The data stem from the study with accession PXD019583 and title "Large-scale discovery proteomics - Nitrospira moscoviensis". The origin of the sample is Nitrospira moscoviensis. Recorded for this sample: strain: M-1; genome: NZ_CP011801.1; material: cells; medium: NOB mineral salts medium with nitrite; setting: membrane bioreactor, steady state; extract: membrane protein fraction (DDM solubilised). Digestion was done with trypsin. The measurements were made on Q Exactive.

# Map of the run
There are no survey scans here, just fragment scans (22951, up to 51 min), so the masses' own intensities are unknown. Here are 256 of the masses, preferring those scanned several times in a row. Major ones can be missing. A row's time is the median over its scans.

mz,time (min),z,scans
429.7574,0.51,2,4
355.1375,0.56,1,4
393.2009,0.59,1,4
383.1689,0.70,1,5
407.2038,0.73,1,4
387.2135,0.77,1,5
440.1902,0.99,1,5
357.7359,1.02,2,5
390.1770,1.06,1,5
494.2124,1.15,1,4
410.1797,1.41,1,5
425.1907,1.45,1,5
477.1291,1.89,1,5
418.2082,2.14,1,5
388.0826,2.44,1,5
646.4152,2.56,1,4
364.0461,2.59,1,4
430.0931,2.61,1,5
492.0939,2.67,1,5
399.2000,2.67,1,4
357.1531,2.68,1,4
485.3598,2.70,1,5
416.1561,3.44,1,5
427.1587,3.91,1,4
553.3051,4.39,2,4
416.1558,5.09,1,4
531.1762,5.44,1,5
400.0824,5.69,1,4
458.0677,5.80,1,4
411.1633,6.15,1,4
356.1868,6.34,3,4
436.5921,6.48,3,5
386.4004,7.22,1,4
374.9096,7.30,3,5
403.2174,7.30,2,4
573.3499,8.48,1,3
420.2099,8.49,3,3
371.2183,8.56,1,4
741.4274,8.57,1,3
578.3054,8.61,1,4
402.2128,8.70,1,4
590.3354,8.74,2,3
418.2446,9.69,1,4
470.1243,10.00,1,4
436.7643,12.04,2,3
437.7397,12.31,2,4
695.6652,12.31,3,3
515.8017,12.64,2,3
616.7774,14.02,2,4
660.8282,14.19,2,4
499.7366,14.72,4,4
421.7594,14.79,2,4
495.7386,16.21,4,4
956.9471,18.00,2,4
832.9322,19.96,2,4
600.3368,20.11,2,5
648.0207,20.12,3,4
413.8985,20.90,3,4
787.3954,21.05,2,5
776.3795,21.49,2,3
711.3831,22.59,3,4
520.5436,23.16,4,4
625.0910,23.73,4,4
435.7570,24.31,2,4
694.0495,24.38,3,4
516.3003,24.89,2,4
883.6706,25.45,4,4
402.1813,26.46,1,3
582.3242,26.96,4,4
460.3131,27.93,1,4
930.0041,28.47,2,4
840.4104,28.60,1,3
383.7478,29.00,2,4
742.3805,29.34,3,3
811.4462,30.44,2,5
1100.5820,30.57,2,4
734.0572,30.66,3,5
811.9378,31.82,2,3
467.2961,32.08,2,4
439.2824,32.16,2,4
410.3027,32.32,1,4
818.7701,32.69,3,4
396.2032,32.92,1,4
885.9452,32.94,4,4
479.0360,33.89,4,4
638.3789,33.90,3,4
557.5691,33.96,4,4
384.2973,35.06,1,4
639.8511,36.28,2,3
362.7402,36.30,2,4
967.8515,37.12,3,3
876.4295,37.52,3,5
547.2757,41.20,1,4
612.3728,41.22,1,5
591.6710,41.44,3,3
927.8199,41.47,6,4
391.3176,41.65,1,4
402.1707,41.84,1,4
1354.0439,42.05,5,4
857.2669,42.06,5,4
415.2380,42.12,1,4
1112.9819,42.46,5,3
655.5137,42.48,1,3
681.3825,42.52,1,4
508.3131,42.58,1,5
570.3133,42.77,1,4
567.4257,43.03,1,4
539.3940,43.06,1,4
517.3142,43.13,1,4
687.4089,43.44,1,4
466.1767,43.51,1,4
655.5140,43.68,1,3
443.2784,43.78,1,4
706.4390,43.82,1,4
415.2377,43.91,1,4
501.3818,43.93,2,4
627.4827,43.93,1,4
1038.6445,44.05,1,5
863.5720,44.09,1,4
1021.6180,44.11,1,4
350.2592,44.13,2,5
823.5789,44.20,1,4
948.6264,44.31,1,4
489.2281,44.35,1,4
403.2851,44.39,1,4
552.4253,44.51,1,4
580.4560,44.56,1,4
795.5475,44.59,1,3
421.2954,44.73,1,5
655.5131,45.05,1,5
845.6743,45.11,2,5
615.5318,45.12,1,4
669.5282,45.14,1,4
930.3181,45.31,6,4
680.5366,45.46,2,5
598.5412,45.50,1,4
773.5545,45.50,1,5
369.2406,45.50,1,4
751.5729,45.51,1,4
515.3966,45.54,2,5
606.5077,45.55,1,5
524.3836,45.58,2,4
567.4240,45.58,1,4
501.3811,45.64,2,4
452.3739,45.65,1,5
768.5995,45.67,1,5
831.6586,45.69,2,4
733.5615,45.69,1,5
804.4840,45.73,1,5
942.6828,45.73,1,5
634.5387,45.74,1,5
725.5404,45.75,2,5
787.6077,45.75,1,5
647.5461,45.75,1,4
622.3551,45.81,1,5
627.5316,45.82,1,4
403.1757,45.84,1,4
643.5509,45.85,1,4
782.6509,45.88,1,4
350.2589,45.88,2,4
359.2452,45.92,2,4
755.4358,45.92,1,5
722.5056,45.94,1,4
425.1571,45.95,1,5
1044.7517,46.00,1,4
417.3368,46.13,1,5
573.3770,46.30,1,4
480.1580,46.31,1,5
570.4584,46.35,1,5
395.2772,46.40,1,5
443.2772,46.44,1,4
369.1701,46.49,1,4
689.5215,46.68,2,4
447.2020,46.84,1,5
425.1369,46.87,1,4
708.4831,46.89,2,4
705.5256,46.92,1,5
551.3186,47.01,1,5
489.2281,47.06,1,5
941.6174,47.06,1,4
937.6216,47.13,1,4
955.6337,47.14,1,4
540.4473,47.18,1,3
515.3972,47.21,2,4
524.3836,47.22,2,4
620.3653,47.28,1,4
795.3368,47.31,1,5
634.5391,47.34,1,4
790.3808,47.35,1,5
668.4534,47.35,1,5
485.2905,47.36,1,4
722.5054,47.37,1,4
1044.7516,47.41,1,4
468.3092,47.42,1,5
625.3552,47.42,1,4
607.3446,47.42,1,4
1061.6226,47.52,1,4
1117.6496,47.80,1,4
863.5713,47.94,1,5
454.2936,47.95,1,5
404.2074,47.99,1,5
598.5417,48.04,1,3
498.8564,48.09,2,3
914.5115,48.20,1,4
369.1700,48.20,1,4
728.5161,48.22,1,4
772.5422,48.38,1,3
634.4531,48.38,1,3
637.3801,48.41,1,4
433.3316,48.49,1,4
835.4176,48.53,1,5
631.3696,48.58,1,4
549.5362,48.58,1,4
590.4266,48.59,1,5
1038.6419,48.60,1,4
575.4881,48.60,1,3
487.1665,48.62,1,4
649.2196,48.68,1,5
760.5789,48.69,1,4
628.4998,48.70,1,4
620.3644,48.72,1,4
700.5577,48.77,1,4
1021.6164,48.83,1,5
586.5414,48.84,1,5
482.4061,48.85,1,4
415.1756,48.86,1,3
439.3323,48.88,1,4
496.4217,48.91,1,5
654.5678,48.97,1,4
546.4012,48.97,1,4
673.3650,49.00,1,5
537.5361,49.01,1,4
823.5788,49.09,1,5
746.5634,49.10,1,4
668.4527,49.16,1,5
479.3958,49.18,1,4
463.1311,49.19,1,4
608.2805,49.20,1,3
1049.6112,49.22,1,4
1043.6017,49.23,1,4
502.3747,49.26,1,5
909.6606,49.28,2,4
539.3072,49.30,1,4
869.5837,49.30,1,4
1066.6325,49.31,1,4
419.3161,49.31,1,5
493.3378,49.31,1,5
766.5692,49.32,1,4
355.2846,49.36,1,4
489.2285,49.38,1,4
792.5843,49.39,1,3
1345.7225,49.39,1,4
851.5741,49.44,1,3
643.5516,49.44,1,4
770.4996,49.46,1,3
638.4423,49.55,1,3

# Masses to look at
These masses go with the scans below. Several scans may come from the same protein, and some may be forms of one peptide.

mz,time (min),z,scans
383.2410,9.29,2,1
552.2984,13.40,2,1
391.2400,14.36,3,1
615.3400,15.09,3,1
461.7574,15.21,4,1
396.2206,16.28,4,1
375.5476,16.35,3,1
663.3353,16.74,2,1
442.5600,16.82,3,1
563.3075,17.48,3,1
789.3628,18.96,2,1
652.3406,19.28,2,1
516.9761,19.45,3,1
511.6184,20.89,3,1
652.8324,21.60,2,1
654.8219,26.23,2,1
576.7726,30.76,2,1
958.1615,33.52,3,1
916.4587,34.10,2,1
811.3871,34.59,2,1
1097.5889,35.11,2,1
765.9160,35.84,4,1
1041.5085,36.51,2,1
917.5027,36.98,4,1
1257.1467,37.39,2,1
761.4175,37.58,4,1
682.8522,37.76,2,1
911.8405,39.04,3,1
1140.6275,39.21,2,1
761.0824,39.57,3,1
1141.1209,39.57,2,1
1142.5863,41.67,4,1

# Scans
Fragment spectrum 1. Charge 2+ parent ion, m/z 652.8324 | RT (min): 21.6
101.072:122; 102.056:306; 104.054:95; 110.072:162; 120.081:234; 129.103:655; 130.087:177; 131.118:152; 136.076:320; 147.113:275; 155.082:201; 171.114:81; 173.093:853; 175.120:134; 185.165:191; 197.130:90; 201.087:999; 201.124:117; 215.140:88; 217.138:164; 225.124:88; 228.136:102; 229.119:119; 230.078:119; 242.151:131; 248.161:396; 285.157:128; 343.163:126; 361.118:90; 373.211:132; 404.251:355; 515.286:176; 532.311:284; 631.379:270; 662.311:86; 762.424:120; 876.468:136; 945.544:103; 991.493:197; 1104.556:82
Ion assignments:
101.072 immonium Q
102.056 immonium E
104.054 immonium M
129.103 y1-H2O
130.087 y1-NH3
147.113 y1
173.093 a2
201.087 b2
201.124 int VT
228.136 int VQ
229.119 int LN(deam)
230.078 int N(deam)N
248.161 y2
285.157 int VQG
343.163 int LN(deam)N
361.118 int N(deam)NM
404.251 y4
515.286 y5-NH3
532.311 y5
631.379 y6
762.424 y7
876.468 y8
991.493 y9
Rank 1: AELN(deam)NMVQGVTK, probability 0.95
Protein: Large ribosomal subunit protein uL6 (rplF, A0A0K2G9V7)

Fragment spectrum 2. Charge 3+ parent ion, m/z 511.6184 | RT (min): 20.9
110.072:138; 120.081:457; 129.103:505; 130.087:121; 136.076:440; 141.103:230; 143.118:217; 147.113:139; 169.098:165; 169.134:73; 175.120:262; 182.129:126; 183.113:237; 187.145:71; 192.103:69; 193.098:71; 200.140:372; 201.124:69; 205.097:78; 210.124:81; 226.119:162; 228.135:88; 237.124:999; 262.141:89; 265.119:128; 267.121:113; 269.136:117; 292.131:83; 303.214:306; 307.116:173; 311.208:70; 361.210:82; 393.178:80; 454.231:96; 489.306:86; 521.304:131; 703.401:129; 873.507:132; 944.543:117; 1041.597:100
Ion assignments:
129.103 y1-H2O
130.087 y1-NH3
136.076 immonium Y
147.113 y1
226.119 int PAG
237.124 a2
262.141 y2
265.119 b2
361.210 y3
393.178 b3
454.231 int PAGID
489.306 y4
521.304 y10++
703.401 y6
873.507 y8
944.543 y9
1041.597 y10
Rank 1: TYQVPAGIDVKVDK, probability 0.99
Protein: Large ribosomal subunit protein uL6 (rplF, A0A0K2G9V7)

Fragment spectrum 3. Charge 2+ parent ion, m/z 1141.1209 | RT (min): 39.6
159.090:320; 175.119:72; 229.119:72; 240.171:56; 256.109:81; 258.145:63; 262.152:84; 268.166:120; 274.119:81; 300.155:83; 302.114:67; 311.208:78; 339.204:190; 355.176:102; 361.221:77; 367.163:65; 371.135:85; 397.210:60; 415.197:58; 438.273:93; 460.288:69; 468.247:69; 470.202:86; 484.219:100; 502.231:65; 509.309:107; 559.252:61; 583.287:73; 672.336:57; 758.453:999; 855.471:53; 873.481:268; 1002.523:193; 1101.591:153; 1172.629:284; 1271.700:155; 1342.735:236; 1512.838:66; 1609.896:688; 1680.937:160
Ion assignments:
159.090 immonium W
175.119 y1
229.119 b2
256.109 int WS-H2O
258.145 int SVA
262.152 y2
268.166 int VAP
274.119 int WS
300.155 int AVE
302.114 int DW
339.204 int APGI
361.221 y3
415.197 b3
438.273 int PGIAV
460.288 y4
484.219 b4-H2O
502.231 b4
509.309 int PGIAVA
583.287 b5-H2O
672.336 b6
758.453 y7
855.471 y8-H2O
873.481 y8
1002.523 y9
1101.591 y10
1172.629 y11
1271.700 y12
1342.735 y13
1512.838 y15
1609.896 y16
1680.937 y17
Rank 1: LDWSVAPGIAVAVEN(deam)GQIVVSR, probability 0.99
Protein: Large ribosomal subunit protein uL6 (rplF, A0A0K2G9V7)

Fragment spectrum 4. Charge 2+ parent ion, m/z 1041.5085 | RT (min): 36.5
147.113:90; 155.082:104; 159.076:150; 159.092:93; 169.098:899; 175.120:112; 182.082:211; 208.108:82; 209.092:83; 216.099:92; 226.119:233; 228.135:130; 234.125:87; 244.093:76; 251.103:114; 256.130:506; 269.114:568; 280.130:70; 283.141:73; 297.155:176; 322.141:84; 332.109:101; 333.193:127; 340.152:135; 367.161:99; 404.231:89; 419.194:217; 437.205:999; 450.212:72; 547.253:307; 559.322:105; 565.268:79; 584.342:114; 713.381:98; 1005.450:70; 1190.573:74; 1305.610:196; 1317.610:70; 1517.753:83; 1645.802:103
Ion assignments:
159.076 int AS
169.098 int PA
182.082 y1
216.099 int EN-CO
226.119 int QP
228.135 int VQ
244.093 int EN
251.103 y2-H2O
256.130 int PAS
269.114 y2
283.141 b3-H2O
297.155 int QPA
322.141 y3-H2O
332.109 int SED
340.152 y3
419.194 y4-H2O
437.205 y4
547.253 y5-H2O
565.268 y5
584.342 b6
713.381 b7
1190.573 b11
1305.610 b12
1517.753 b14
1645.802 b15
Rank 1: DGKLGIENFSEDLVQPASY, probability 0.99
Protein: Putative dCTP deaminase (NITMOv2_3786, A0A0K2GHR9)

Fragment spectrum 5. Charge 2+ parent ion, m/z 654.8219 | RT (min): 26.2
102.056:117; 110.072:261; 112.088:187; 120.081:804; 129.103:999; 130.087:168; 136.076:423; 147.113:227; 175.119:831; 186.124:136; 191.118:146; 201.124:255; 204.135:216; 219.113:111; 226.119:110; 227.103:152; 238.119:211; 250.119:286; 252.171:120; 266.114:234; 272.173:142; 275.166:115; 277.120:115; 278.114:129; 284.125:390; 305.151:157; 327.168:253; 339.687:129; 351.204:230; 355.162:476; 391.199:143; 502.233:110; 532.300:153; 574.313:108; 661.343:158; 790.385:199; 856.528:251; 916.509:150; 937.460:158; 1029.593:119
Ion assignments:
102.056 immonium E
112.088 immonium R-NH3
120.081 immonium F
175.119 y1
266.114 b3-H2O
284.125 b3
327.168 a4
339.687 y5++
355.162 b4
391.199 int TAAF
502.233 b5
532.300 y4-NH3
661.343 y5-NH3
790.385 y6-NH3
937.460 y7-NH3
Rank 1: (pyro)-QTAAFEEFARR, probability 0.99
Protein: Putative dCTP deaminase (NITMOv2_3786, A0A0K2GHR9)

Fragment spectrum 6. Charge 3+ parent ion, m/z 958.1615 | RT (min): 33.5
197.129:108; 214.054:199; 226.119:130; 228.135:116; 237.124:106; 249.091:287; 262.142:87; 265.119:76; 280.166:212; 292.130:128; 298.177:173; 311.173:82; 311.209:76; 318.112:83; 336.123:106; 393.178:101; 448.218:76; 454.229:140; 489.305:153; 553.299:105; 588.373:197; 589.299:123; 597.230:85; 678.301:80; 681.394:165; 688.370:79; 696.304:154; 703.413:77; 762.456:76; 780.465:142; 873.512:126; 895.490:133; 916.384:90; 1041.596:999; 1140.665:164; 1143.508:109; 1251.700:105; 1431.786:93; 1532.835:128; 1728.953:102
Ion assignments:
197.129 int PV
226.119 int PAG
228.135 int IN
237.124 int TY-CO
249.091 b2
262.142 y2
265.119 int TY
280.166 int PVT-H2O
292.130 int YQ
298.177 int PVT
311.173 int NPV
318.112 b3-H2O
336.123 b3
393.178 int TYQ
448.218 int SFNV
454.229 int PAGID
489.305 y4
553.299 int PAGIDV
588.373 y5
589.299 int PVTYQ
597.230 b5
688.370 int PVTYQV
696.304 b6
873.512 y8
916.384 b8
1041.596 y10
1140.665 y11
1143.508 b10
1251.700 y12-NH3
1431.786 y13
1532.835 y14
1728.953 y16
Rank 1: TM(ox)SFNVGYINPVTYQVPAGIDVKVDK as its M+1 isotope, probability 0.98
Protein: Large ribosomal subunit protein uL6 (rplF, A0A0K2G9V7)

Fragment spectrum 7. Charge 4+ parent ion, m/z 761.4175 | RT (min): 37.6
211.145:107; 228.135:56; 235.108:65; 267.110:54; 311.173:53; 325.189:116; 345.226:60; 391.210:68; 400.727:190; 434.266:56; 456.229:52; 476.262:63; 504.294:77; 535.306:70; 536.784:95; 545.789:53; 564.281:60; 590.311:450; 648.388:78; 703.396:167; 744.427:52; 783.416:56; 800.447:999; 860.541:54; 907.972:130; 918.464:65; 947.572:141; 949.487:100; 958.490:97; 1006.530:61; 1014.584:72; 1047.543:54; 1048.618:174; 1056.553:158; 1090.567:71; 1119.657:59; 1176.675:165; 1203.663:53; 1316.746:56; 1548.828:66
Ion assignments:
211.145 int IP
228.135 int IN
235.108 b2
267.110 int HE
325.189 int PIN
345.226 y3
391.210 b3
400.727 y7++
456.229 int PINM
476.262 y4
504.294 b4
536.784 b10-H2O++
545.789 b10++
590.311 y5
703.396 y6
783.416 y7-NH3
800.447 y7
907.972 b16++
949.487 b17-H2O++
958.490 b17++
1006.530 b18-NH3++
1014.584 y9
1056.553 b19-H2O++
1090.567 b10
1203.663 b11
1316.746 b12
1548.828 b14
Rank 1: AYRIPPYGTALLMTHETLTIPINMIGR, probability 0.99
Protein: Putative dCTP deaminase (NITMOv2_3786, A0A0K2GHR9)

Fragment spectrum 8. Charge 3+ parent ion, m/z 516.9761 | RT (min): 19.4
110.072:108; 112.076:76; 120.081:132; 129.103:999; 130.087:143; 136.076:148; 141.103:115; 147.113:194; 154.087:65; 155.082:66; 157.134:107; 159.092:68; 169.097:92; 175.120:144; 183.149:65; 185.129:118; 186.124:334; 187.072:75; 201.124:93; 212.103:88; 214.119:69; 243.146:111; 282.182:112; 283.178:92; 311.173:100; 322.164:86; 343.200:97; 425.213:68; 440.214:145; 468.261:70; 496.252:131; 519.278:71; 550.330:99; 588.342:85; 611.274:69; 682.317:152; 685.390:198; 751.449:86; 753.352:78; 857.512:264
Ion assignments:
129.103 y1-H2O
130.087 y1-NH3
147.113 y1
343.200 y7++
588.342 y6
685.390 y7
751.449 b7
Rank 1: (cam)-IGNKPIAIPGGVEVK, probability 0.25; or IGNK(cam)PIAIPGGVEVK, probability 0.10; or other, probability 0.65
The fragments leave the site open.
Protein: Large ribosomal subunit protein uL6 (rplF, A0A0K2G9V7), if the peptide is right

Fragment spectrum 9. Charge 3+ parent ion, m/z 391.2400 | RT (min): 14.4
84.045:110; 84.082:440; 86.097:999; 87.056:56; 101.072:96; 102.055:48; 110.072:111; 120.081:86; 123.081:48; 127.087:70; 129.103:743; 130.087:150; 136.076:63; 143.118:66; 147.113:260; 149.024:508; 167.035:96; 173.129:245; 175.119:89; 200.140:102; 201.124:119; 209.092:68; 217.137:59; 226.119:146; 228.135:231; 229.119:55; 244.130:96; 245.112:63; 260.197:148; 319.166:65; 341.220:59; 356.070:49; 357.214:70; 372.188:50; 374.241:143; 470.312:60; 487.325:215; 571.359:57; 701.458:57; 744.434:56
Ion assignments:
84.045 immonium Q-NH3
84.082 immonium K-NH3
86.097 immonium L/I
87.056 immonium N
101.072 immonium Q
129.103 y1-H2O
130.087 y1-NH3
147.113 y1
260.197 y2
341.220 int IIN
357.214 y3-NH3
372.188 int DKQ
374.241 y3
487.325 y4
701.458 y6
Rank 1: VDKQTIINIK, probability 0.99
Protein: Large ribosomal subunit protein uL6 (rplF, A0A0K2G9V7)

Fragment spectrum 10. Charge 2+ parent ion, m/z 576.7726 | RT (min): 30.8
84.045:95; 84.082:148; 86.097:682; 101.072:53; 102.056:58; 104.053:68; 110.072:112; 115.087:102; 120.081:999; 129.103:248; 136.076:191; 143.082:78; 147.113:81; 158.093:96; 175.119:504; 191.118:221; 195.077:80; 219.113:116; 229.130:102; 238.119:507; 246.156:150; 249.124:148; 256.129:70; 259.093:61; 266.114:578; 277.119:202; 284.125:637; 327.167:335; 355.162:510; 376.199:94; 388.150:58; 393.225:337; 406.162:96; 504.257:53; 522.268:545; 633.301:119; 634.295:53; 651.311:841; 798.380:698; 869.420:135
Compared with scan 5, this peptide measures about 156.10 Da lighter. Shared peaks include that scan's b3, b4 and y1.
Ion assignments:
84.045 a1
101.072 immonium Q
102.056 immonium E
115.087 int AA-CO
120.081 immonium F
143.082 int AA
158.093 y1-NH3
175.119 y1
191.118 int AF-CO
195.077 b2-H2O
219.113 int AF
229.130 y2-NH3
246.156 y2
249.124 int FE-CO
256.129 a3
259.093 int EE
266.114 b3-H2O
277.119 int FE
284.125 b3
327.167 a4
355.162 b4
376.199 y3-NH3
388.150 int FEE-H2O
393.225 y3
406.162 int FEE
504.257 y4-H2O
522.268 y4
633.301 y5-H2O
651.311 y5
798.380 y6
869.420 y7
Rank 1: (pyro)-QTAAFEEFAR, probability 0.99
Protein: Putative dCTP deaminase (NITMOv2_3786, A0A0K2GHR9)

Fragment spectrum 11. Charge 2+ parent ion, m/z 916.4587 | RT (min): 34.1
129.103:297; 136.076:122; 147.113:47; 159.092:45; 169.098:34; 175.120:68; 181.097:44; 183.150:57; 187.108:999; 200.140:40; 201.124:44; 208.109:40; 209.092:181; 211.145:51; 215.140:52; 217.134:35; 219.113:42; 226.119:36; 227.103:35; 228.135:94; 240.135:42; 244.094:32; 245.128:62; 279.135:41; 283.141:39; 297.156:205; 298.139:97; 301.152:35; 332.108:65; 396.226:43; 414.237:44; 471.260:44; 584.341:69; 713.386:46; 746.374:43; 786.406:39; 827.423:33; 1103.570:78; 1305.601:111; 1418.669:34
Against scan 4, the neutral mass is about 250.10 Da lighter. Recurring here: that scan's b6, b7 and b12. Moved by the same mass: scan 4's y4 to 187.108 (y2 here).
Ion assignments:
169.098 y2-H2O
187.108 y2
200.140 int VQ-CO
226.119 int QP
228.135 int VQ
244.094 int EN
283.141 b3-H2O
297.156 y3-H2O
298.139 y3-NH3
301.152 b3
332.108 int SED
396.226 b4-H2O
414.237 b4
471.260 b5
584.341 b6
713.386 b7
827.423 b8
1305.601 b12
1418.669 b13
Rank 1: DGKLGIENFSEDLVQPA, probability 0.99
Protein: Putative dCTP deaminase (NITMOv2_3786, A0A0K2GHR9)

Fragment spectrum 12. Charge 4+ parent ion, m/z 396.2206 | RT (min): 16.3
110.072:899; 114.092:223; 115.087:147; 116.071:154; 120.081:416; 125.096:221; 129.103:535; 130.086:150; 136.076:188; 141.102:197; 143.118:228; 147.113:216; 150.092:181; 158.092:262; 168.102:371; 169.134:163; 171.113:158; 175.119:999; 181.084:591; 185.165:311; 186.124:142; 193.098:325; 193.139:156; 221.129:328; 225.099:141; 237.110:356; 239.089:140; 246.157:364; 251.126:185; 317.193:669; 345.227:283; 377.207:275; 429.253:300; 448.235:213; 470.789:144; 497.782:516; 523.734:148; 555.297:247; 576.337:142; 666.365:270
Ion assignments:
110.072 immonium H
158.092 y1-NH3
175.119 y1
345.227 y3
429.253 y7++
497.782 y8++
555.297 y9++
Rank 1: M(ox)ILVDHQIRDAVR, probability 0.90
Protein: Putative dCTP deaminase (NITMOv2_3786, A0A0K2GHR9)

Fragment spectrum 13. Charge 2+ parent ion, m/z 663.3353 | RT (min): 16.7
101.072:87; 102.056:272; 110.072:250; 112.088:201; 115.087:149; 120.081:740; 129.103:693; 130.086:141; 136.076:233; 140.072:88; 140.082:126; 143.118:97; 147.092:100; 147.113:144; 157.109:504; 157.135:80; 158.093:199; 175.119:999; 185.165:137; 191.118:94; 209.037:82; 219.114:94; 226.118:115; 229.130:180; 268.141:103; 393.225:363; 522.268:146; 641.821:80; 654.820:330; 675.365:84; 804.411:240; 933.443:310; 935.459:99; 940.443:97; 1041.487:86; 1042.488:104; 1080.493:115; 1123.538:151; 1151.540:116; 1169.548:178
Relative to scan 10, this peptide measures about 173.13 Da heavier. Recurring here: that scan's y1, y3 and y4.
Ion assignments:
101.072 immonium Q
102.056 immonium E
112.088 immonium R-NH3
120.081 immonium F
157.109 y1-H2O
158.093 y1-NH3
175.119 y1
191.118 int AF-CO
219.114 int AF
229.130 y2-NH3
268.141 b2-NH3
393.225 y3
522.268 y4
654.820 prec-NH3++
675.365 b6
804.411 b7
933.443 b8
940.443 y8
1041.487 y9
1042.488 y9 isotope
1080.493 b9
1151.540 b10
1169.548 y10
Rank 1: RQTAAFEEFAR, probability 0.99
Protein: Putative dCTP deaminase (NITMOv2_3786, A0A0K2GHR9)

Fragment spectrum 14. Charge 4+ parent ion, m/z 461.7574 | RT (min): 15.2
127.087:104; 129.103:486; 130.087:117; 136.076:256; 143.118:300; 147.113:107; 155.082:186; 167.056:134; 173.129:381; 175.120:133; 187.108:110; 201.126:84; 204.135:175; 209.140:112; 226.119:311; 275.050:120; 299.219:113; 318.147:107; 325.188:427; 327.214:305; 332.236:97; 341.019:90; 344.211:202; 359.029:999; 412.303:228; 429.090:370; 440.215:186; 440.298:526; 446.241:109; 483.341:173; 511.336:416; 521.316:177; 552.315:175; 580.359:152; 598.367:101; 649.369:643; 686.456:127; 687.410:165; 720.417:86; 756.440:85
Ion assignments:
127.087 int GP-CO
129.103 y1-H2O
130.087 y1-NH3
136.076 immonium Y
147.113 y1
155.082 int GP
187.108 y2-NH3
204.135 y2
226.119 int PQ
299.219 a3
318.147 int PGY
325.188 y6++
327.214 b3
412.303 a4
440.215 int PQVD
440.298 b4
446.241 int PGYK
483.341 a5
511.336 b5
552.315 y5
580.359 b6-H2O
598.367 b6
649.369 y6
756.440 b8
Rank 1: RGLIASTGPQVDPGYKGK, probability 0.99
Protein: Putative dCTP deaminase (NITMOv2_3786, A0A0K2GHR9)

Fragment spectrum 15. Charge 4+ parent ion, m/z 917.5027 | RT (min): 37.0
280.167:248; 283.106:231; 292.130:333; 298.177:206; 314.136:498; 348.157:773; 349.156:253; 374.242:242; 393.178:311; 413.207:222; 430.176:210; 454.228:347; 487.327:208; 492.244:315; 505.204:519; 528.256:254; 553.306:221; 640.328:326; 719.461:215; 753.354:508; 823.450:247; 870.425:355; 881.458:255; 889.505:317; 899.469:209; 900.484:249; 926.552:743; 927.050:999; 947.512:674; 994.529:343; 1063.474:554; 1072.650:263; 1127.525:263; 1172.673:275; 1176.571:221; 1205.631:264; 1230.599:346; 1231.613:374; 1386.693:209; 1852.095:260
Ion assignments:
292.130 a3
374.242 y3
487.327 y4
926.552 y17++
927.050 y17++ isotope
1072.650 y9
1127.525 b10
1852.095 y17
Rank 1: TMSFNVGYINPVTYQVPAGIDVKVDKQTIINIK as its M+1 isotope, probability 0.55; or other, probability 0.45
Protein: Large ribosomal subunit protein uL6 (rplF, A0A0K2G9V7), if the peptide is right

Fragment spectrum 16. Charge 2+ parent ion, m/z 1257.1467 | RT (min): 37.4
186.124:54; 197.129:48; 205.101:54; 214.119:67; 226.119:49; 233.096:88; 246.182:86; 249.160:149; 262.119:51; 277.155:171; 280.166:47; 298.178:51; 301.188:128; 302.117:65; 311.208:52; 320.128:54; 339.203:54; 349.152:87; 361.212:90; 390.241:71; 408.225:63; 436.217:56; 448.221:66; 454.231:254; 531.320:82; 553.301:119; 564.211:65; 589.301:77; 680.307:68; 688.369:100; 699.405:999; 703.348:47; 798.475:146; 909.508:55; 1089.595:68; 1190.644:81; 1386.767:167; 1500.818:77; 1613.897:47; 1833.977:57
Ion assignments:
186.124 int NV-CO
197.129 int PV
205.101 a2
214.119 int NV
226.119 int PAG
233.096 b2
246.182 y2
249.160 int YI-CO
262.119 int FN
277.155 int YI
280.166 int PVT-H2O
298.178 int PVT
302.117 b3-H2O
320.128 b3
339.203 int PAGI
349.152 int SFN
361.212 y3
448.221 int SFNV
454.231 int PAGID
531.320 y5
553.301 int PAGIDV
564.211 b5-NH3
589.301 int PVTYQ
680.307 b6
688.369 int PVTYQV
699.405 y7
798.475 y8
909.508 y9-NH3
1089.595 y10
1190.644 y11
1386.767 y13
1500.818 y14
1613.897 y15
1833.977 y17
Rank 1: TMSFNVGYINPVTYQVPAGIDVK, probability 0.99
Protein: Large ribosomal subunit protein uL6 (rplF, A0A0K2G9V7)

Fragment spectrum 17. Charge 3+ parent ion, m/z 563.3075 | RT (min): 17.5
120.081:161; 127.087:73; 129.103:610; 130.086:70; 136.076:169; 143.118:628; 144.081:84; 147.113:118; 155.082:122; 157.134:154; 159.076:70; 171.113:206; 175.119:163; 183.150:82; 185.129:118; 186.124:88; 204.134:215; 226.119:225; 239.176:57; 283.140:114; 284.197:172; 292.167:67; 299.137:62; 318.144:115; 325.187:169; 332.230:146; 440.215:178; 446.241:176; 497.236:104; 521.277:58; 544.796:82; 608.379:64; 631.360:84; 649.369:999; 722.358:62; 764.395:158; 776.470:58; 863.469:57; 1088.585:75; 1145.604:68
Against scan 14, the neutral mass is about 156.10 Da lighter. Recurring here: scan 14's y1, y2, y6 and y6++. Moved by the same mass: scan 14's b3 to 171.113 (b2 here), b4 to 284.197 (b3 here).
Ion assignments:
127.087 int GP-CO
129.103 y1-H2O
130.086 y1-NH3
136.076 immonium Y
143.118 a2
147.113 y1
155.082 int GP
157.134 int IA-CO
159.076 int AS
171.113 b2
185.129 int IA
186.124 y2-H2O
204.134 y2
226.119 int PQ
283.140 int GPQ
284.197 b3
292.167 int YK
318.144 int PGY
325.187 y6++
332.230 y3
440.215 int PQVD
446.241 int PGYK
544.796 y10++
649.369 y6
764.395 y7
863.469 y8
1088.585 y10
1145.604 y11
Rank 1: GLIASTGPQVDPGYKGK, probability 0.99
Protein: Putative dCTP deaminase (NITMOv2_3786, A0A0K2GHR9)

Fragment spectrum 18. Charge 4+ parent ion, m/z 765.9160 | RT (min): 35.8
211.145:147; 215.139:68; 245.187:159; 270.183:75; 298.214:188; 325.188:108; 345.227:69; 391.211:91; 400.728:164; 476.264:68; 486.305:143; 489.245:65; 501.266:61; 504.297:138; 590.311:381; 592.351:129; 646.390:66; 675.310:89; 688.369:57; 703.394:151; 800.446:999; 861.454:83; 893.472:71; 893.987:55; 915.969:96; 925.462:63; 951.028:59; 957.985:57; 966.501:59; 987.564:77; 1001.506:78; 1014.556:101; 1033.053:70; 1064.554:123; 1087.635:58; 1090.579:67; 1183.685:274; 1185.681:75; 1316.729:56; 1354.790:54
Ion assignments:
211.145 int IP
215.139 int TL
298.214 int ALL
325.188 int PIN
345.227 y3
391.211 b3
400.728 y7++
476.264 y4
501.266 b9-H2O++
504.297 b4
590.311 y5
703.394 y6
800.446 y7
861.454 b7
915.969 b16++
957.985 b17-NH3++
966.501 b17++
1064.554 b19-H2O++
1090.579 b10
1316.729 b12
Rank 1: AYRIPPYGTALLM(ox)THETLTIPINMIGR as its M+2 isotope, probability 0.90
Protein: Putative dCTP deaminase (NITMOv2_3786, A0A0K2GHR9)

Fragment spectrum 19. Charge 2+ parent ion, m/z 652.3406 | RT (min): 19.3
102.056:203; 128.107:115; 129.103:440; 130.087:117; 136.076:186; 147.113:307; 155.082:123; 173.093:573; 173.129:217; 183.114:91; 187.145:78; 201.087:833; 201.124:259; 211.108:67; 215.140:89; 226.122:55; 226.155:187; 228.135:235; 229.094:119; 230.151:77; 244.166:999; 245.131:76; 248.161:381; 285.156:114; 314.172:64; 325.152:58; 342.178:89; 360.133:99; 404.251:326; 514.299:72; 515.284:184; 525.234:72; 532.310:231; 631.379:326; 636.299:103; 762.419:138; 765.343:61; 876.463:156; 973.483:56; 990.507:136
Compared with scan 1, this peptide measures about 0.98 Da lighter. Recurring here: scan 1's b2, y1, y2, y4, y5, y6, y7 and y8. Moved by the same mass: that scan's y9 to 990.507.
Ion assignments:
102.056 immonium E
129.103 y1-H2O
130.087 y1-NH3
147.113 y1
173.093 a2
173.129 int VT-CO
183.114 int VT-H2O
201.087 b2
201.124 int VT
228.135 int LN
229.094 int NN
230.151 y2-H2O
248.161 y2
285.156 int VQG
314.172 b3
342.178 int LNN
360.133 int NNM
404.251 y4
514.299 y5-H2O
515.284 y5-NH3
525.234 b5-NH3
532.310 y5
631.379 y6
762.419 y7
876.463 y8
973.483 y9-NH3
990.507 y9
Rank 1: AELNNMVQGVTK, probability 0.99
Protein: Large ribosomal subunit protein uL6 (rplF, A0A0K2G9V7)

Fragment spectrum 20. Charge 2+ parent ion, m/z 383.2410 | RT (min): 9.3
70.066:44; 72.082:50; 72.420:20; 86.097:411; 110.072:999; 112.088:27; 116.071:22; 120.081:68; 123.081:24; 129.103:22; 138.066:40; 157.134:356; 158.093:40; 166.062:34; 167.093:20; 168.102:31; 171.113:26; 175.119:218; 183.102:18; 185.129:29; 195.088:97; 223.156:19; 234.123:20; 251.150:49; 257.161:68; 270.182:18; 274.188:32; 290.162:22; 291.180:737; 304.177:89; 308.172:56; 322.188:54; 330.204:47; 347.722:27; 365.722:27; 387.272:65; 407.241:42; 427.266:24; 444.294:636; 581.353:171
Ion assignments:
72.082 immonium V
86.097 immonium L/I
110.072 immonium H
112.088 immonium R-NH3
157.134 a2
158.093 y1-NH3
167.093 int HG-CO
171.113 int GL
175.119 y1
185.129 b2
195.088 int HG
223.156 int LH-CO
251.150 int LH
257.161 y2-NH3
270.182 int GLV
274.188 y2
291.180 y5++
304.177 b3-H2O
308.172 int LHG
322.188 b3
347.722 y6++
387.272 y3
407.241 int HGLV
427.266 y4-NH3
444.294 y4
581.353 y5
Rank 1: ALHGLVR, probability 0.99
Protein: Large ribosomal subunit protein uL6 (rplF, A0A0K2G9V7)

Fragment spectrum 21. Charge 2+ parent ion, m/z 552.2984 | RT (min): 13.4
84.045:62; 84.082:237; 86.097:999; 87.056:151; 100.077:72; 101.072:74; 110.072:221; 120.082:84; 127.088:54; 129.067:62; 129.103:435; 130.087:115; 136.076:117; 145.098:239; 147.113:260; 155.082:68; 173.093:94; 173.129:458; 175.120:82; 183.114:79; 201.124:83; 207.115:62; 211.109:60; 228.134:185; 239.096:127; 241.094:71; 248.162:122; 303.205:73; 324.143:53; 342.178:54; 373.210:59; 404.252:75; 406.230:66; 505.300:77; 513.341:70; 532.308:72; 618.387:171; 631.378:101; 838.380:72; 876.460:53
Against scan 19, this peptide measures about 200.08 Da lighter. The peaks in common include scan 19's y1, y2, y4, y5, y6 and y8.
Ion assignments:
84.045 immonium Q-NH3
84.082 immonium K-NH3
86.097 immonium L/I
87.056 immonium N
101.072 immonium Q
129.103 y1-H2O
130.087 y1-NH3
147.113 y1
211.109 b2-NH3
228.134 b2
248.162 y2
342.178 b3
404.252 y4
532.308 y5
631.378 y6
876.460 y8
Rank 1: LNNMVQGVTK, probability 0.99
Protein: Large ribosomal subunit protein uL6 (rplF, A0A0K2G9V7)

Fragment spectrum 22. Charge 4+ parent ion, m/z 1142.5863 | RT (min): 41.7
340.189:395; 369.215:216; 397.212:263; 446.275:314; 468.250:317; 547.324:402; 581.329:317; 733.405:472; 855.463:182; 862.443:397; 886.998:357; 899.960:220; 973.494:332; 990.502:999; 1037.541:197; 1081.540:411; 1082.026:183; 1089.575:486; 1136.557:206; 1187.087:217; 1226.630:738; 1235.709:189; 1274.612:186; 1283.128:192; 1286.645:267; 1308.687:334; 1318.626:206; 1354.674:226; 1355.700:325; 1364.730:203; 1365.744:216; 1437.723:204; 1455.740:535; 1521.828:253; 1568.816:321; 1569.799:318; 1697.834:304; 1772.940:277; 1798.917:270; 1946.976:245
Ion assignments:
340.189 int PEI
397.212 int IGPE
446.275 y4
468.250 b5
547.324 y5
581.329 b6
733.405 y6
862.443 y7
899.960 y15++
973.494 y16++
990.502 y8
1081.540 y18++
1089.575 y9
1136.557 y19-H2O++
1226.630 y10
1274.612 y21-NH3++
1283.128 y21++
1318.626 y22++
1354.674 y11
1437.723 y12-H2O
1455.740 y12
1568.816 y13
1697.834 y14
1798.917 y15
Rank 1: AIGPEILEDLVRLEGVNLAQM(ox)QSQ(deam)FTELTQHVQEWTSLAR, probability 0.50; or AIGPEILEDLVRLEGVNLAQ(deam)M(ox)QSQFTELTQHVQEWTSLAR, probability 0.15; or AIGPEILEDLVRLEGVNLAQM(ox)Q(deam)SQFTELTQHVQEWTSLAR, probability 0.15; or AIGPEILEDLVRLEGVN(deam)LAQM(ox)QSQFTELTQHVQEWTSLAR, probability 0.05
Protein: Putative dCTP deaminase (NITMOv2_3786, A0A0K2GHR9)

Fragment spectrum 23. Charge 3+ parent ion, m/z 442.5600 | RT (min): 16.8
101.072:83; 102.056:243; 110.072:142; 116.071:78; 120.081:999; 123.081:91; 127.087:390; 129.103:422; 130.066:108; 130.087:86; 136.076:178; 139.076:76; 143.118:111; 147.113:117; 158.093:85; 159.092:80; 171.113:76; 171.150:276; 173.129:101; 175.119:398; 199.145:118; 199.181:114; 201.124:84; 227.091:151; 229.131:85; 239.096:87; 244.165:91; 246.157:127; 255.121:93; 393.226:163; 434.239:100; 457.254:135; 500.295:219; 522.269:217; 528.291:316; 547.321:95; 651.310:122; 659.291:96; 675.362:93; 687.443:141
Same neutral mass as scan 13, in a different charge state and at about the same time. Recurring here: that scan's b6, y1, y3 and y4.
Ion assignments:
101.072 immonium Q
102.056 immonium E
120.081 immonium F
158.093 y1-NH3
175.119 y1
229.131 b4++
246.157 y2
393.226 y3
457.254 b4
500.295 a5
522.269 y4
528.291 b5
651.310 y5
675.362 b6
Rank 1: RQTAAFEEFAR, probability 0.99
Protein: Putative dCTP deaminase (NITMOv2_3786, A0A0K2GHR9)

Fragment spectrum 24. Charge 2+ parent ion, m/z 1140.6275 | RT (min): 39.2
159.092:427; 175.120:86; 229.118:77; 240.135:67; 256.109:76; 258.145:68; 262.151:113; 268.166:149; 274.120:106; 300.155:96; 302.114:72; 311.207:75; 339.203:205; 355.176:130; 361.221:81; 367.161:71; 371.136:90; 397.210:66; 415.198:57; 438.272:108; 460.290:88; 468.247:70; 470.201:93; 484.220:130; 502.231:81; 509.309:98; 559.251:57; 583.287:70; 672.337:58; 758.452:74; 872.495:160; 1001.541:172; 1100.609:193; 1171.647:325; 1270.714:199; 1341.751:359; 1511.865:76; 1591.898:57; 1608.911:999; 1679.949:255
Against scan 3, this peptide measures about 0.99 Da lighter. Shared peaks include scan 3's b3, b4, b6, y1, y2, y3, y4 and y7. Moved by the same mass: that scan's y8 to 872.495, y9 to 1001.541, y10 to 1100.609, y11 to 1171.647, y12 to 1270.714.
Ion assignments:
159.092 immonium W
175.120 y1
229.118 b2
240.135 int SVA-H2O
256.109 int WS-H2O
258.145 int SVA
262.151 y2
268.166 int VAP
274.120 int WS
300.155 int AVE
302.114 int DW
339.203 int APGI
361.221 y3
415.198 b3
438.272 int PGIAV
460.290 y4
484.220 b4-H2O
502.231 b4
509.309 int PGIAVA
583.287 b5-H2O
672.337 b6
758.452 y7
872.495 y8
1001.541 y9
1100.609 y10
1171.647 y11
1270.714 y12
1341.751 y13
1511.865 y15
1591.898 y16-NH3
1608.911 y16
1679.949 y17
Rank 1: LDWSVAPGIAVAVENGQIVVSR, probability 0.99
Protein: Large ribosomal subunit protein uL6 (rplF, A0A0K2G9V7)

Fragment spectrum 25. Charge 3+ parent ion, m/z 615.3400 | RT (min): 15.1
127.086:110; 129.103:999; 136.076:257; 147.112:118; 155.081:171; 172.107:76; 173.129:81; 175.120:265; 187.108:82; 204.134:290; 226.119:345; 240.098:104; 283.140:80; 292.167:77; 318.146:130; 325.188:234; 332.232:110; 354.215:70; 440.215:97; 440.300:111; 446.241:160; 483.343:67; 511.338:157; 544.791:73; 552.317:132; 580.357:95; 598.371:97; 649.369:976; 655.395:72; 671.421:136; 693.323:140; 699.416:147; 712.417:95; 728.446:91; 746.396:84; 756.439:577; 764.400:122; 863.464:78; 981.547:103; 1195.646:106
The same neutral mass as scan 14, at another charge and at about the same time. Recurring here: scan 14's b5, b6, b8, y1, y2, y5, y6 and y6++.
Ion assignments:
127.086 int GP-CO
129.103 y1-H2O
136.076 immonium Y
147.112 y1
155.081 int GP
187.108 y2-NH3
204.134 y2
226.119 int PQ
283.140 int GPQ
292.167 int YK
318.146 int PGY
325.188 y6++
332.232 y3
440.215 int PQVD
440.300 b4
446.241 int PGYK
483.343 a5
511.338 b5
544.791 y10++
552.317 y5
580.357 b6-H2O
598.371 b6
649.369 y6
671.421 a7
699.416 b7
728.446 a8
746.396 y7-H2O
756.439 b8
764.400 y7
863.464 y8
981.547 b10
1195.646 b12
Rank 1: RGLIASTGPQVDPGYKGK, probability 0.99
Protein: Putative dCTP deaminase (NITMOv2_3786, A0A0K2GHR9)

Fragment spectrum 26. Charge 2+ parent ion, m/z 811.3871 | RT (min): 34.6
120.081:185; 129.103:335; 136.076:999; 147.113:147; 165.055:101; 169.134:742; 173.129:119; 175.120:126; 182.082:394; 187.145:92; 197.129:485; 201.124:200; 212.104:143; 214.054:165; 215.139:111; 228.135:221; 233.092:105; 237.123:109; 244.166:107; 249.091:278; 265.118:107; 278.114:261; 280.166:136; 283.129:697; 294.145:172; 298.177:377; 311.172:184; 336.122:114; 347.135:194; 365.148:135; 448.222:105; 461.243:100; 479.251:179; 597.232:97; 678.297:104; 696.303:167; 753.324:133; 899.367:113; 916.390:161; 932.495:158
Ion assignments:
120.081 immonium F
136.076 immonium Y
169.134 int PV-CO
173.129 int VT-CO
182.082 y1
197.129 int PV
201.124 int VT
212.104 int NP
228.135 int IN
249.091 b2
265.118 y2-H2O
280.166 int PVT-H2O
283.129 y2
298.177 int PVT
311.172 int NPV
336.122 b3
448.222 int SFNV
461.243 y4-H2O
479.251 y4
597.232 b5
678.297 b6-H2O
696.303 b6
753.324 b7
899.367 b8-NH3
916.390 b8
Rank 1: TM(ox)SFNVGYINPVTY, probability 0.99
Protein: Large ribosomal subunit protein uL6 (rplF, A0A0K2G9V7)

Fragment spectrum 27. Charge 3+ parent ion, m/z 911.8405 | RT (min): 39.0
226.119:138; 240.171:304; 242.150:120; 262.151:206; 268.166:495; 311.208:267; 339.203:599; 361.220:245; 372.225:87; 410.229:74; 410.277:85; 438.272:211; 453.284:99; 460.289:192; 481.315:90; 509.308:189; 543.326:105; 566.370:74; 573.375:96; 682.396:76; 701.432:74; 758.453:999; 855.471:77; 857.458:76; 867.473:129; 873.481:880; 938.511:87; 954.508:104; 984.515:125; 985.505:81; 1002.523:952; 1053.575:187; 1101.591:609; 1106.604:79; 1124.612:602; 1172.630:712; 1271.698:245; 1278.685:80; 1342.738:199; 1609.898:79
Against scan 3, this peptide measures about 452.27 Da heavier. Shared peaks include scan 3's y7, y8, y9, y10, y11, y12, y13 and y16. Moved by the same mass: that scan's b3 to 867.473 (b8 here), b4 to 954.508 (b9 here), b6 to 1124.612 (b11 here).
Ion assignments:
226.119 int APG
240.171 a3
242.150 int QI
262.151 y2
268.166 b3
339.203 int APGI
361.220 y3
438.272 int PGIAV
453.284 b5
460.289 y4
509.308 int PGIAVA
566.370 b6
573.375 y5
701.432 y6
758.453 y7
855.471 y8-H2O
867.473 b8
873.481 y8
954.508 b9
984.515 y9-H2O
985.505 y9-NH3
1002.523 y9
1053.575 b10
1101.591 y10
1106.604 b11-H2O
1124.612 b11
1172.630 y11
1271.698 y12
1278.685 b13
1342.738 y13
1609.898 y16
Rank 1: GPLGKLDWSVAPGIAVAVEN(deam)GQIVVSR, probability 0.99
Protein: Large ribosomal subunit protein uL6 (rplF, A0A0K2G9V7)

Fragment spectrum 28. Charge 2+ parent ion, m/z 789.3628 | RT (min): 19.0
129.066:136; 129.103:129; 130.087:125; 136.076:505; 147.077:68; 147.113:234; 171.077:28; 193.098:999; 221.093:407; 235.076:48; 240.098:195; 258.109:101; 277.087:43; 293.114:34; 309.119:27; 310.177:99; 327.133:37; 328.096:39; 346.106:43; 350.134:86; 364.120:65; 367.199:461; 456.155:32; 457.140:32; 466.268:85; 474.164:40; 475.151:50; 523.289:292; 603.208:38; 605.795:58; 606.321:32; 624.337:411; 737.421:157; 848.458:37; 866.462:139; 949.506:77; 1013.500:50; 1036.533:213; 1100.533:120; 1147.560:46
Ion assignments:
129.103 y1-H2O
130.087 y1-NH3
136.076 immonium Y
147.113 y1
193.098 a2
221.093 b2
235.076 int SM(ox)
240.098 int EQ-H2O
258.109 int EQ
277.087 int M(ox)E
293.114 int YE
310.177 y2
346.106 int SM(ox)E-H2O
350.134 b3
364.120 int SM(ox)E
367.199 y3
466.268 y4
523.289 y5
605.795 y11-H2O++
606.321 y6-H2O
624.337 y6
737.421 y7
848.458 y8-H2O
866.462 y8
949.506 y9-CH4SO
1013.500 y9
1036.533 y10-CH4SO
1100.533 y10
Rank 1: GYEQSM(ox)EITGVGYK, probability 0.99
Protein: Large ribosomal subunit protein uL6 (rplF, A0A0K2G9V7)

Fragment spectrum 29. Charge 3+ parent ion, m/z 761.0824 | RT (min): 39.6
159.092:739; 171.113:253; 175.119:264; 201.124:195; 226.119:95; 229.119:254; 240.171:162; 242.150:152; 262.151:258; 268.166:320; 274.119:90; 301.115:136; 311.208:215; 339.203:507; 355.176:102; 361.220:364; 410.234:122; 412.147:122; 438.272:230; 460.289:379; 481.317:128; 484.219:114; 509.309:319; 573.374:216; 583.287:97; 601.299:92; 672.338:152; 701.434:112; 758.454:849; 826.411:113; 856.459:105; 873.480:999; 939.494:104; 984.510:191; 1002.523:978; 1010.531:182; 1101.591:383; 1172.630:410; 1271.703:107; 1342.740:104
The same neutral mass as scan 3, at another charge and at about the same time. Recurring here: scan 3's y4, y7, y8, y9, y10, y11, y12 and y13.
Ion assignments:
159.092 immonium W
171.113 int VA
175.119 y1
201.124 a2
226.119 int APG
229.119 b2
242.150 int QI
262.151 y2
268.166 int VAP
274.119 int WS
301.115 int N(deam)GQ
339.203 int APGI
361.220 y3
438.272 int PGIAV
460.289 y4
484.219 b4-H2O
509.309 int PGIAVA
573.374 y5
583.287 b5-H2O
601.299 b5
672.338 b6
701.434 y6
758.454 y7
826.411 b8
856.459 y8-NH3
873.480 y8
939.494 b9
984.510 y9-H2O
1002.523 y9
1010.531 b10
1101.591 y10
1172.630 y11
1271.703 y12
1342.740 y13
Rank 1: LDWSVAPGIAVAVEN(deam)GQIVVSR, probability 0.99
Protein: Large ribosomal subunit protein uL6 (rplF, A0A0K2G9V7)

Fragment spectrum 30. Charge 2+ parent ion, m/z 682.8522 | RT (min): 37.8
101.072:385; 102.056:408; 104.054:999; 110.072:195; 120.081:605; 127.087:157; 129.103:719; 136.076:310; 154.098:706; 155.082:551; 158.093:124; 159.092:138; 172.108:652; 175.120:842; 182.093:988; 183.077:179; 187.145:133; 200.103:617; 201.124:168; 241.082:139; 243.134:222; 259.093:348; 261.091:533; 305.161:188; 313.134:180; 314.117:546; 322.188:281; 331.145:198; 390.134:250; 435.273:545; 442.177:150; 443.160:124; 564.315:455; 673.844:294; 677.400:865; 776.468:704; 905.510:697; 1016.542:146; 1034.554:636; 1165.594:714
Ion assignments:
101.072 a1
102.056 immonium E
104.054 immonium M
120.081 immonium F
158.093 y1-NH3
172.108 a2
175.120 y1
182.093 b2-H2O
183.077 b2-NH3
200.103 b2
241.082 int EE-H2O
243.134 int LE
259.093 int EE
261.091 int ME
305.161 y2-NH3
313.134 b3-H2O
314.117 b3-NH3
322.188 y2
331.145 b3
390.134 int MEE
435.273 y3
442.177 b4-H2O
443.160 b4-NH3
564.315 y4
673.844 prec-H2O++
677.400 y5
776.468 y6
905.510 y7
1016.542 y8-H2O
1034.554 y8
1165.594 y9
Rank 1: QAMEEVLELFR, probability 0.99
Protein: Putative dCTP deaminase (NITMOv2_3786, A0A0K2GHR9)

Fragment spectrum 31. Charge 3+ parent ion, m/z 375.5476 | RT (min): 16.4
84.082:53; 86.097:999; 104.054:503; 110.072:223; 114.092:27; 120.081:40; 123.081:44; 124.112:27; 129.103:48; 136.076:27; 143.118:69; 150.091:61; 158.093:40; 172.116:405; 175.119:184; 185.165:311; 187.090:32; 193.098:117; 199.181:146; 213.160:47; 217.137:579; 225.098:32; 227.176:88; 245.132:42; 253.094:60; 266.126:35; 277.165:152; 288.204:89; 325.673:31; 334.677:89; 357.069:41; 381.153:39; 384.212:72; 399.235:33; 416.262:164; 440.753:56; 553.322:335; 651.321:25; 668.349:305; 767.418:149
Ion assignments:
86.097 immonium L/I
104.054 immonium M
110.072 immonium H
158.093 y1-NH3
175.119 y1
185.165 int LV-CO
199.181 int IL-CO
213.160 int LV
217.137 a2
225.098 int DH-CO
227.176 int IL
245.132 b2
253.094 int DH
266.126 int HQ
277.165 y4++
288.204 y2
325.673 y5-H2O++
334.677 y5++
381.153 int DHQ
384.212 y6++
399.235 y3-NH3
416.262 y3
440.753 y7++
553.322 y4
651.321 y5-NH3
668.349 y5
767.418 y6
Rank 1: MILVDHQIR, probability 0.99
Protein: Putative dCTP deaminase (NITMOv2_3786, A0A0K2GHR9)

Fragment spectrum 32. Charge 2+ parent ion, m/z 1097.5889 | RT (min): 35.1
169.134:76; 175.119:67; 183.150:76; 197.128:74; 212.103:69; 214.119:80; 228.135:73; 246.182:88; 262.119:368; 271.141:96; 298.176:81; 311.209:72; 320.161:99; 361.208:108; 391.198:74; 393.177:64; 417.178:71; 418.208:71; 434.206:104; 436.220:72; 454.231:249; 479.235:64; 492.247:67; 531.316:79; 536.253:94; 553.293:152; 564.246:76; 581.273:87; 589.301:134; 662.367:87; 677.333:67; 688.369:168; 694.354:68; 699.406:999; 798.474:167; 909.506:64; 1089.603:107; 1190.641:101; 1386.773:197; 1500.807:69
Compared with scan 16, this peptide measures about 319.12 Da lighter. The peaks in common include that scan's y3, y5, y7, y8, y10, y11, y13 and y14.
Ion assignments:
169.134 int PV-CO
197.128 int PV
212.103 int NP
214.119 int NV
228.135 int IN
246.182 y2
262.119 b2
271.141 int NVG
298.176 int PVT
320.161 int VGY
361.208 y3
391.198 int YIN
393.177 int TYQ
418.208 b4
434.206 int NVGY
454.231 int PAGID
492.247 int VTYQ
531.316 y5
564.246 b5-NH3
581.273 b5
589.301 int PVTYQ
677.333 b6-NH3
688.369 int PVTYQV
694.354 b6
699.406 y7
798.474 y8
909.506 y9-NH3
1089.603 y10
1190.641 y11
1386.773 y13
1500.807 y14
Rank 1: FNVGYINPVTYQVPAGIDVK, probability 0.99
Protein: Large ribosomal subunit protein uL6 (rplF, A0A0K2G9V7)

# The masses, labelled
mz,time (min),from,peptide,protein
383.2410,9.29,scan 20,ALHGLVR,rplF
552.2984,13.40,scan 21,LNNMVQGVTK,rplF
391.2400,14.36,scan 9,VDKQTIINIK,rplF
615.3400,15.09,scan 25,RGLIASTGPQVDPGYKGK,Putative dCTP deaminase (A0A0K2GHR9)
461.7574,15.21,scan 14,RGLIASTGPQVDPGYKGK,Putative dCTP deaminase (A0A0K2GHR9)
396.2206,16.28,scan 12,M(ox)ILVDHQIRDAVR,Putative dCTP deaminase (A0A0K2GHR9)
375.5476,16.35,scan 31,MILVDHQIR,Putative dCTP deaminase (A0A0K2GHR9)
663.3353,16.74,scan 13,RQTAAFEEFAR,Putative dCTP deaminase (A0A0K2GHR9)
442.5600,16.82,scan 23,RQTAAFEEFAR,Putative dCTP deaminase (A0A0K2GHR9)
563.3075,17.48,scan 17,GLIASTGPQVDPGYKGK,Putative dCTP deaminase (A0A0K2GHR9)
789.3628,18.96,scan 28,GYEQSM(ox)EITGVGYK,rplF
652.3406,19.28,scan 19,AELNNMVQGVTK,rplF
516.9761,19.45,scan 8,(cam)-IGNKPIAIPGGVEVK (only a guess),"rplF, if the peptide is right"
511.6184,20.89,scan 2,TYQVPAGIDVKVDK,rplF
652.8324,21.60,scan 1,AELN(deam)NMVQGVTK,rplF
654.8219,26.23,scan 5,(pyro)-QTAAFEEFARR,Putative dCTP deaminase (A0A0K2GHR9)
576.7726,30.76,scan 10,(pyro)-QTAAFEEFAR,Putative dCTP deaminase (A0A0K2GHR9)
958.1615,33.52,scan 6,TM(ox)SFNVGYINPVTYQVPAGIDVKVDK as its M+1 isotope,rplF
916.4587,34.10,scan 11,DGKLGIENFSEDLVQPA,Putative dCTP deaminase (A0A0K2GHR9)
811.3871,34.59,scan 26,TM(ox)SFNVGYINPVTY,rplF
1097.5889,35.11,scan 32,FNVGYINPVTYQVPAGIDVK,rplF
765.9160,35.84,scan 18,AYRIPPYGTALLM(ox)THETLTIPINMIGR as its M+2 isotope,Putative dCTP deaminase (A0A0K2GHR9)
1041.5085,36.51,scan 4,DGKLGIENFSEDLVQPASY,Putative dCTP deaminase (A0A0K2GHR9)
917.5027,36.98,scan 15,TMSFNVGYINPVTYQVPAGIDVKVDKQTIINIK as its M+1 isotope (uncertain),"rplF, if the peptide is right"
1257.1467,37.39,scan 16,TMSFNVGYINPVTYQVPAGIDVK,rplF
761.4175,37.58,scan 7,AYRIPPYGTALLMTHETLTIPINMIGR,Putative dCTP deaminase (A0A0K2GHR9)
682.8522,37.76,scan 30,QAMEEVLELFR,Putative dCTP deaminase (A0A0K2GHR9)
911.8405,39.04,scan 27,GPLGKLDWSVAPGIAVAVEN(deam)GQIVVSR,rplF
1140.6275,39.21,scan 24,LDWSVAPGIAVAVENGQIVVSR,rplF
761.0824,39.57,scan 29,LDWSVAPGIAVAVEN(deam)GQIVVSR,rplF
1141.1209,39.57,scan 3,LDWSVAPGIAVAVEN(deam)GQIVVSR,rplF
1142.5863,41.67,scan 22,AIGPEILEDLVRLEGVNLAQM(ox)QSQ(deam)FTELTQHVQEWTSLAR (uncertain),Putative dCTP deaminase (A0A0K2GHR9)

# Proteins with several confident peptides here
- Scans 1, 2, 3, 6, 9, 16, 19, 20, 21, 24, 26, 27, 28, 29 and 32: 12 peptides of Large ribosomal subunit protein uL6 (rplF, A0A0K2G9V7). These scans cover residues 28-54, 63-95 and 102-134 of its 178 residues. Scans 8 and 15 may belong here too.
- Scans 4, 5, 7, 10, 11, 12, 13, 14, 17, 18, 22, 23, 25, 30 and 31: 12 peptides of Putative dCTP deaminase (NITMOv2_3786, A0A0K2GHR9). These scans cover residues 1-32, 60-86, 96-113, 159-198, 209-220 and 239-249 of its 304 residues.